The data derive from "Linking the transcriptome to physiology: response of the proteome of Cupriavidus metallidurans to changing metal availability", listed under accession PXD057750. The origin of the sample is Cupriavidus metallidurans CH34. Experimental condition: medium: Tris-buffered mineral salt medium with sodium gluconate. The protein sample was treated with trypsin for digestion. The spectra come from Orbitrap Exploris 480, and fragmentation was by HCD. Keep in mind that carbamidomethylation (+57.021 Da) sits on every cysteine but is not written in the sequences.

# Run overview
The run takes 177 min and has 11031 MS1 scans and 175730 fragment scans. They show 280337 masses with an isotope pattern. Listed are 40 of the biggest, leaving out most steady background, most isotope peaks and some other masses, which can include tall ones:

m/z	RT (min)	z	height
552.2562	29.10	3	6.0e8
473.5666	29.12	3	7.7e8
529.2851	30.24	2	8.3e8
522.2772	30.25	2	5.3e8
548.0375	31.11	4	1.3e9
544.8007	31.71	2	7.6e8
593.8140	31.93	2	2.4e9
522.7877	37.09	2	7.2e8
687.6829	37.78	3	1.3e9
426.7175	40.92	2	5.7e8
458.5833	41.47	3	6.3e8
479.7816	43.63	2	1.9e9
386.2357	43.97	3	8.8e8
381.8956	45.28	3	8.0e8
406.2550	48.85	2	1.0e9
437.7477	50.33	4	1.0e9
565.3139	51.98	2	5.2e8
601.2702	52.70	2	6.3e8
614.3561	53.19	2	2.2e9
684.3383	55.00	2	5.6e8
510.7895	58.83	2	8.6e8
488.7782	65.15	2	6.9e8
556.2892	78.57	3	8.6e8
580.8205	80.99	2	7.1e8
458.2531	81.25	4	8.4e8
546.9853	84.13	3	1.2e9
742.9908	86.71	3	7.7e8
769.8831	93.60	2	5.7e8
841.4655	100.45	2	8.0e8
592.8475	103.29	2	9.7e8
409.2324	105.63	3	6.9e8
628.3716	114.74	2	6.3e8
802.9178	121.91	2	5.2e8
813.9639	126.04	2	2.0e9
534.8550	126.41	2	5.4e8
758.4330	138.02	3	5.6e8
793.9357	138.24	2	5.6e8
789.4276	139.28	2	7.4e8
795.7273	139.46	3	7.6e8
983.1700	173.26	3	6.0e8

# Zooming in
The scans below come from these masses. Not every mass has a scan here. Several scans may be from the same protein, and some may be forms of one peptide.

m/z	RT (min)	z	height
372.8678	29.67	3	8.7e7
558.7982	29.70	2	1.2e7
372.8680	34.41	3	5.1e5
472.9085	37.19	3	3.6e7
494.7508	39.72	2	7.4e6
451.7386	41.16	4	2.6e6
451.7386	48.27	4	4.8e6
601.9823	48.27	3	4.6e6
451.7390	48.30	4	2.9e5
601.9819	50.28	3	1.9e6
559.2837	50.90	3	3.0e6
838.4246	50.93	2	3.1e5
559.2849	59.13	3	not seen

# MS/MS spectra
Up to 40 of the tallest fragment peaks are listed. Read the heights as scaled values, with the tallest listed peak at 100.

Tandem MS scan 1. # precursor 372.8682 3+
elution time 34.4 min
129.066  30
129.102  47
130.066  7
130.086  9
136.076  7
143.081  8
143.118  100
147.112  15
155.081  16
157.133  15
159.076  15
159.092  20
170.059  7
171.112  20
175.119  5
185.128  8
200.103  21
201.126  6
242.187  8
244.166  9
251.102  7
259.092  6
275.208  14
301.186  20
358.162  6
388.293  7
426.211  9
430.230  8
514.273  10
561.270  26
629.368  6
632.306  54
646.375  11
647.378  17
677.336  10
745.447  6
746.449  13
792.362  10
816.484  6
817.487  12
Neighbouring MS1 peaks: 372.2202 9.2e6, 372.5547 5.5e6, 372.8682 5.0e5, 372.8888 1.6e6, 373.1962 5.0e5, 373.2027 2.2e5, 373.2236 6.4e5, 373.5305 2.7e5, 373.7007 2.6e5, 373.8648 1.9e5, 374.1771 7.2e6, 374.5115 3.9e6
Candidates, best first:
- DANDIEALKK: fairly high
Fragment ions:
129.066  30 n/a
129.102  47 y1-H2O
130.066  7 n/a
130.086  9 y1-NH3
136.076  7 n/a
143.081  8 n/a
143.118  100 n/a
147.112  15 y1
155.081  16 n/a
157.133  15 n/a
159.076  15 a2
159.092  20 n/a
170.059  7 n/a
171.112  20 n/a
175.119  5 n/a
185.128  8 n/a
200.103  21 n/a
201.126  6 n/a
242.187  8 n/a
244.166  9 n/a
251.102  7 n/a
259.092  6 n/a
275.208  14 y2
301.186  20 n/a
358.162  6 n/a
388.293  7 y3
426.211  9 n/a
430.230  8 n/a
514.273  10 n/a
561.270  26 n/a
629.368  6 n/a
632.306  54 n/a
646.375  11 n/a
647.378  17 n/a
677.336  10 n/a
745.447  6 n/a
746.449  13 n/a
792.362  10 n/a
816.484  6 y7
817.487  12 n/a

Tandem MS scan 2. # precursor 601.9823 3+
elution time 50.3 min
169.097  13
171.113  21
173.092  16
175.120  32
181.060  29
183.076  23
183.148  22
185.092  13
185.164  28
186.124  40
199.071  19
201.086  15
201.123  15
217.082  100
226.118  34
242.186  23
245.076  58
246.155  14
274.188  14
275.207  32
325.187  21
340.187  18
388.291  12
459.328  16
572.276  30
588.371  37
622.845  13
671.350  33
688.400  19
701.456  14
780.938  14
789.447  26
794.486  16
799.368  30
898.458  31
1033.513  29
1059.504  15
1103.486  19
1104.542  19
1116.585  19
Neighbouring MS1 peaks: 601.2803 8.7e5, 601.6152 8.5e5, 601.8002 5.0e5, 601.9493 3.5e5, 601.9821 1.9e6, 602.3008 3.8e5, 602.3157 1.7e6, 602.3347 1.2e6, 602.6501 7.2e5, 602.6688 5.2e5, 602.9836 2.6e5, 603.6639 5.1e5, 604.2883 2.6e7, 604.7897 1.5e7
Candidates, best first:
- N(+0.98)ETTLKDANDIEALKK: high
Fragment ions:
169.097  13 n/a
171.113  21 n/a
173.092  16 n/a
175.120  32 n/a
181.060  29 n/a
183.076  23 n/a
183.148  22 n/a
185.092  13 n/a
185.164  28 n/a
186.124  40 n/a
199.071  19 n/a
201.086  15 n/a
201.123  15 n/a
217.082  100 a2
226.118  34 n/a
242.186  23 n/a
245.076  58 b2
246.155  14 n/a
274.188  14 n/a
275.207  32 y2
325.187  21 n/a
340.187  18 n/a
388.291  12 y3
459.328  16 y4
572.276  30 n/a
588.371  37 y5
622.845  13 y11++
671.350  33 n/a
688.400  19 n/a
701.456  14 y6
780.938  14 n/a
789.447  26 n/a
794.486  16 n/a
799.368  30 n/a
898.458  31 n/a
1033.513  29 n/a
1059.504  15 n/a
1103.486  19 b10
1104.542  19 n/a
1116.585  19 y10

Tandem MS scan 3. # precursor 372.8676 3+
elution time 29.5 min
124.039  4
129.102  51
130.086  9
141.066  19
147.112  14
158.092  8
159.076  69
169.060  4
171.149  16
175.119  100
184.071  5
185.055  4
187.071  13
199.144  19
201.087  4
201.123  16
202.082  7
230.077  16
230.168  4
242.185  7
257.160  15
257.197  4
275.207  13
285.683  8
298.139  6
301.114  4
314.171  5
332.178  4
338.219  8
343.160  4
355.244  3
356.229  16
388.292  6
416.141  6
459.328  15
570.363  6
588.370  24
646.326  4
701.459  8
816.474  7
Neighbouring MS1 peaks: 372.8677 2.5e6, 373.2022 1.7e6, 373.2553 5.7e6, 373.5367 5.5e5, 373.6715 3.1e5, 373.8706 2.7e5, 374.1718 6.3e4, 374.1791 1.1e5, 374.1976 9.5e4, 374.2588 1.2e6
Same precursor as scan 1, but 5 min earlier. Shared peaks include scan 1's y1, y2, y3 and y7.
Candidates, best first:
- DANDIEALKK: high
Fragment ions:
124.039  4 n/a
129.102  51 y1-H2O
130.086  9 y1-NH3
141.066  19 n/a
147.112  14 y1
158.092  8 n/a
159.076  69 a2
169.060  4 b2-H2O
171.149  16 n/a
175.119  100 n/a
184.071  5 n/a
185.055  4 n/a
187.071  13 b2
199.144  19 n/a
201.087  4 n/a
201.123  16 n/a
202.082  7 n/a
230.077  16 n/a
230.168  4 y4++
242.185  7 n/a
257.160  15 n/a
257.197  4 y2-H2O
275.207  13 y2
285.683  8 y5-H2O++
298.139  6 n/a
301.114  4 b3
314.171  5 IEA internal
332.178  4 n/a
338.219  8 n/a
343.160  4 NDI internal
355.244  3 n/a
356.229  16 n/a
388.292  6 y3
416.141  6 b4
459.328  15 y4
570.363  6 y5-H2O
588.370  24 y5
646.326  4 n/a
701.459  8 y6
816.474  7 y7

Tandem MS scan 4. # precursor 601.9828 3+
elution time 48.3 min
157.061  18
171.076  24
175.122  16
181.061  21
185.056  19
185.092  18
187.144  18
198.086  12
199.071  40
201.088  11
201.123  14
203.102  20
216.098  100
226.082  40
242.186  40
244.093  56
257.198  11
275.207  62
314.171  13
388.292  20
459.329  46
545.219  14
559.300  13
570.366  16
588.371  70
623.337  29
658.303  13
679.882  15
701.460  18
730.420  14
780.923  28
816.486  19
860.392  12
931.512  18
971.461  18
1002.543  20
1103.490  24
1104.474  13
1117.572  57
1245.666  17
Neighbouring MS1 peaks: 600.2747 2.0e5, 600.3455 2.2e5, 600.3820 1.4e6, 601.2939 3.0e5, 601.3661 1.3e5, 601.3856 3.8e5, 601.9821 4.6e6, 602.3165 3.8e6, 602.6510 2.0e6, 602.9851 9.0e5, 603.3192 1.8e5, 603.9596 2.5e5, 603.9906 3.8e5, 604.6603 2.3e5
Same precursor as scan 2, but 2 min earlier. A modification may sit on another residue here, which would move the fragments between the two sites. Shared peaks include scan 2's b10, y2, y3, y4, y5 and y6.
Candidates, best first:
- NETTLKDAN(+0.98)DIEALKK: high
Fragment ions:
157.061  18 n/a
171.076  24 n/a
175.122  16 n/a
181.061  21 n/a
185.056  19 n/a
185.092  18 TT-H2O internal
187.144  18 n/a
198.086  12 n/a
199.071  40 n/a
201.088  11 EA internal
201.123  14 n/a
203.102  20 TT internal
216.098  100 a2
226.082  40 b2-H2O
242.186  40 LK internal
244.093  56 b2
257.198  11 y2-H2O
275.207  62 y2
314.171  13 IEA internal
388.292  20 y3
459.329  46 y4
545.219  14 n/a
559.300  13 n/a
570.366  16 y5-H2O
588.371  70 y5
623.337  29 y11++
658.303  13 n/a
679.882  15 y12++
701.460  18 y6
730.420  14 n/a
780.923  28 y14++
816.486  19 y7
860.392  12 n/a
931.512  18 y8
971.461  18 n/a
1002.543  20 y9
1103.490  24 b10
1104.474  13 n/a
1117.572  57 y10
1245.666  17 y11

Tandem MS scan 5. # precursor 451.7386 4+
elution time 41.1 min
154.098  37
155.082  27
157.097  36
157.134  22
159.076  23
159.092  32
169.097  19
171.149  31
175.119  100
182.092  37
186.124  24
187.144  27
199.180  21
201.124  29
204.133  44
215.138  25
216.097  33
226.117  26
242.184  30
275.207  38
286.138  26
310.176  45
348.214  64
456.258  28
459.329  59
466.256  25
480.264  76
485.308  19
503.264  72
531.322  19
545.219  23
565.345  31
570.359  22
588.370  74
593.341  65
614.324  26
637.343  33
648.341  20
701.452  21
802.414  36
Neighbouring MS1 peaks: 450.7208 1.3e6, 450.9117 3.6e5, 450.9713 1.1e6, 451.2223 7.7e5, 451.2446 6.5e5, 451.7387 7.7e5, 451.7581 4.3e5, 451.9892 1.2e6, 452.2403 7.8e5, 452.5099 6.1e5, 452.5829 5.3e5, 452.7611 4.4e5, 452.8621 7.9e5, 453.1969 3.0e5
The same neutral mass as scan 2, at another charge, but 9 min earlier. A modification may sit on another residue here, which would move the fragments between the two sites. The peaks in common include scan 2's y2, y4, y5 and y6.
Candidates, best first:
- NETTLKDAN(+0.98)DIEALKK: medium
- N(+0.98)ETTLKDANDIEALKK: very low
Fragment ions under the best match:
154.098  37 n/a
155.082  27 n/a
157.097  36 n/a
157.134  22 n/a
159.076  23 n/a
159.092  32 n/a
169.097  19 n/a
171.149  31 n/a
175.119  100 n/a
182.092  37 n/a
186.124  24 n/a
187.144  27 n/a
199.180  21 n/a
201.124  29 n/a
204.133  44 n/a
215.138  25 n/a
216.097  33 a2
226.117  26 n/a
242.184  30 n/a
275.207  38 y2
286.138  26 n/a
310.176  45 n/a
348.214  64 n/a
456.258  28 n/a
459.329  59 y4
466.256  25 y8++
480.264  76 n/a
485.308  19 n/a
503.264  72 n/a
531.322  19 n/a
545.219  23 n/a
565.345  31 n/a
570.359  22 y5-H2O
588.370  74 y5
593.341  65 n/a
614.324  26 y11-H2O++
637.343  33 n/a
648.341  20 n/a
701.452  21 y6
802.414  36 n/a

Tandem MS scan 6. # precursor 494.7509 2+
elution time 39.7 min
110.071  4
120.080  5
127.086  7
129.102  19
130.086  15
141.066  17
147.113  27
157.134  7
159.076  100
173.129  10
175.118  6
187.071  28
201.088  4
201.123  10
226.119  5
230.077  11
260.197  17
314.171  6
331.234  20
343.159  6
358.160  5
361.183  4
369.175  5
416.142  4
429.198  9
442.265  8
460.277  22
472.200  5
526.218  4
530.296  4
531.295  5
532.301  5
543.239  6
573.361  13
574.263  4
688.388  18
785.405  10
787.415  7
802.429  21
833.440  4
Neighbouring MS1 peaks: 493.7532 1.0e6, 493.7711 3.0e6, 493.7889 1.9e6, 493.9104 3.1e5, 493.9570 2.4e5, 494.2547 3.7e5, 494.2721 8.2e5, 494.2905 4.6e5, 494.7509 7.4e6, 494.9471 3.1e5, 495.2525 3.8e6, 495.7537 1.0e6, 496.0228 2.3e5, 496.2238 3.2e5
Against scan 3, this peptide measures about 128.09 Da lighter. Recurring here: that scan's b2, b4 and y1. Shifted by that mass: scan 3's y3 to 260.197 (y2 here), y4 to 331.234 (y3 here), y5 to 460.277 (y4 here), y6 to 573.361 (y5 here), y7 to 688.388 (y6 here).
Candidates, best first:
- DANDIEALK: high
Fragment ions:
110.071  4 n/a
120.080  5 n/a
127.086  7 n/a
129.102  19 y1-H2O
130.086  15 y1-NH3
141.066  17 n/a
147.113  27 y1
157.134  7 n/a
159.076  100 a2
173.129  10 n/a
175.118  6 n/a
187.071  28 b2
201.088  4 EA internal
201.123  10 n/a
226.119  5 n/a
230.077  11 ND internal
260.197  17 y2
314.171  6 IEA internal
331.234  20 y3
343.159  6 NDI internal
358.160  5 DIE internal
361.183  4 n/a
369.175  5 n/a
416.142  4 b4
429.198  9 DIEA internal
442.265  8 y4-H2O
460.277  22 y4
472.200  5 n/a
526.218  4 n/a
530.296  4 n/a
531.295  5 n/a
532.301  5 n/a
543.239  6 n/a
573.361  13 y5
574.263  4 n/a
688.388  18 y6
785.405  10 y7-NH3
787.415  7 n/a
802.429  21 y7
833.440  4 n/a

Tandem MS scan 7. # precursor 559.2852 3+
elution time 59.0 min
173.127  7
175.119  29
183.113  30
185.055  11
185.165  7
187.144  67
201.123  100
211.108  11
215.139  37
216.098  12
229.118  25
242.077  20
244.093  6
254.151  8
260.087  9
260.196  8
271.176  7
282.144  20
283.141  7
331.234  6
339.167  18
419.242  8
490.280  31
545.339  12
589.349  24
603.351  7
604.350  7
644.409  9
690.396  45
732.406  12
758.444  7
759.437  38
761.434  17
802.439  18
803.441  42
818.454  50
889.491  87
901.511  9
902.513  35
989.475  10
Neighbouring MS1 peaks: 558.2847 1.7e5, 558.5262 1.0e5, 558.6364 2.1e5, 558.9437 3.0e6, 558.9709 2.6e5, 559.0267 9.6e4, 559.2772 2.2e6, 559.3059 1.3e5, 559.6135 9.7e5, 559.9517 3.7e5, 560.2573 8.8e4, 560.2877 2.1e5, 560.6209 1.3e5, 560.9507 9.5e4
Candidates, best first: unknown

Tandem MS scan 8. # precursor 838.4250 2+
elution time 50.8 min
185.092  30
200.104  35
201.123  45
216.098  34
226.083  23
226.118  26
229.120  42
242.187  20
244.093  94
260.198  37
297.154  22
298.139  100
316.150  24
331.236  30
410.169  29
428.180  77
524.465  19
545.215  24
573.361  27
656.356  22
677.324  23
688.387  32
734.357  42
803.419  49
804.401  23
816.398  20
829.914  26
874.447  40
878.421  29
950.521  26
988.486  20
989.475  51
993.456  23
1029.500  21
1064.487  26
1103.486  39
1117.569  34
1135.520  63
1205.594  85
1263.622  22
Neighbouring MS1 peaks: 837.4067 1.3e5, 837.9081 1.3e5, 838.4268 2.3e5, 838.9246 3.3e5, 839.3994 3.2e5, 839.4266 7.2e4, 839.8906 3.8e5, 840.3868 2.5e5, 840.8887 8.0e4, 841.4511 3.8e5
Against scan 2, the neutral mass is about 128.09 Da lighter. Shared peaks include scan 2's b10. Moved by the same mass: that scan's y3 to 260.198 (y2 here), y4 to 331.236 (y3 here), y6 to 573.361 (y5 here).
Candidates, best first:
- NETTLKDAN(+0.98)DIEALK: high
Fragment ions:
185.092  30 n/a
200.104  35 n/a
201.123  45 DI-CO internal
216.098  34 a2
226.083  23 b2-H2O
226.118  26 n/a
229.120  42 DI internal
242.187  20 y2-H2O
244.093  94 b2
260.198  37 y2
297.154  22 n/a
298.139  100 n/a
316.150  24 n/a
331.236  30 y3
410.169  29 n/a
428.180  77 b4-H2O
524.465  19 n/a
545.215  24 n/a
573.361  27 y5
656.356  22 n/a
677.324  23 n/a
688.387  32 y6
734.357  42 n/a
803.419  49 y7
804.401  23 n/a
816.398  20 n/a
829.914  26 p-NH3++
874.447  40 y8
878.421  29 n/a
950.521  26 n/a
988.486  20 n/a
989.475  51 y9
993.456  23 n/a
1029.500  21 n/a
1064.487  26 n/a
1103.486  39 b10
1117.569  34 y10
1135.520  63 n/a
1205.594  85 n/a
1263.622  22 n/a

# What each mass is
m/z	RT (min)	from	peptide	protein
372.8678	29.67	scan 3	DANDIEALKK	asd
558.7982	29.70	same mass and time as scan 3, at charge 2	DANDIEALKK	asd
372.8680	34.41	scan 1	DANDIEALKK	asd
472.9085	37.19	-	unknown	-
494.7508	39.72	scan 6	DANDIEALK	asd
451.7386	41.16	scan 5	NETTLKDAN(+0.98)DIEALKK (site uncertain)	asd
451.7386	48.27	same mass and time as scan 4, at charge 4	NETTLKDAN(+0.98)DIEALKK	asd
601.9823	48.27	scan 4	NETTLKDAN(+0.98)DIEALKK	asd
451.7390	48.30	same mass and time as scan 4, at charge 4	NETTLKDAN(+0.98)DIEALKK	asd
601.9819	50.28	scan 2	N(+0.98)ETTLKDANDIEALKK	asd
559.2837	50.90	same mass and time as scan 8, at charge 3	NETTLKDAN(+0.98)DIEALK	asd
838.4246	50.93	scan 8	NETTLKDAN(+0.98)DIEALK	asd
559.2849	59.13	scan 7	unknown	-

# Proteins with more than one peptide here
- Scans 1, 2, 3, 4, 5, 6 and 8: 4 peptides of Aspartate-semialdehyde dehydrogenase (asd, Q1LKH8). These scans cover residues 49-64 of its 378 residues.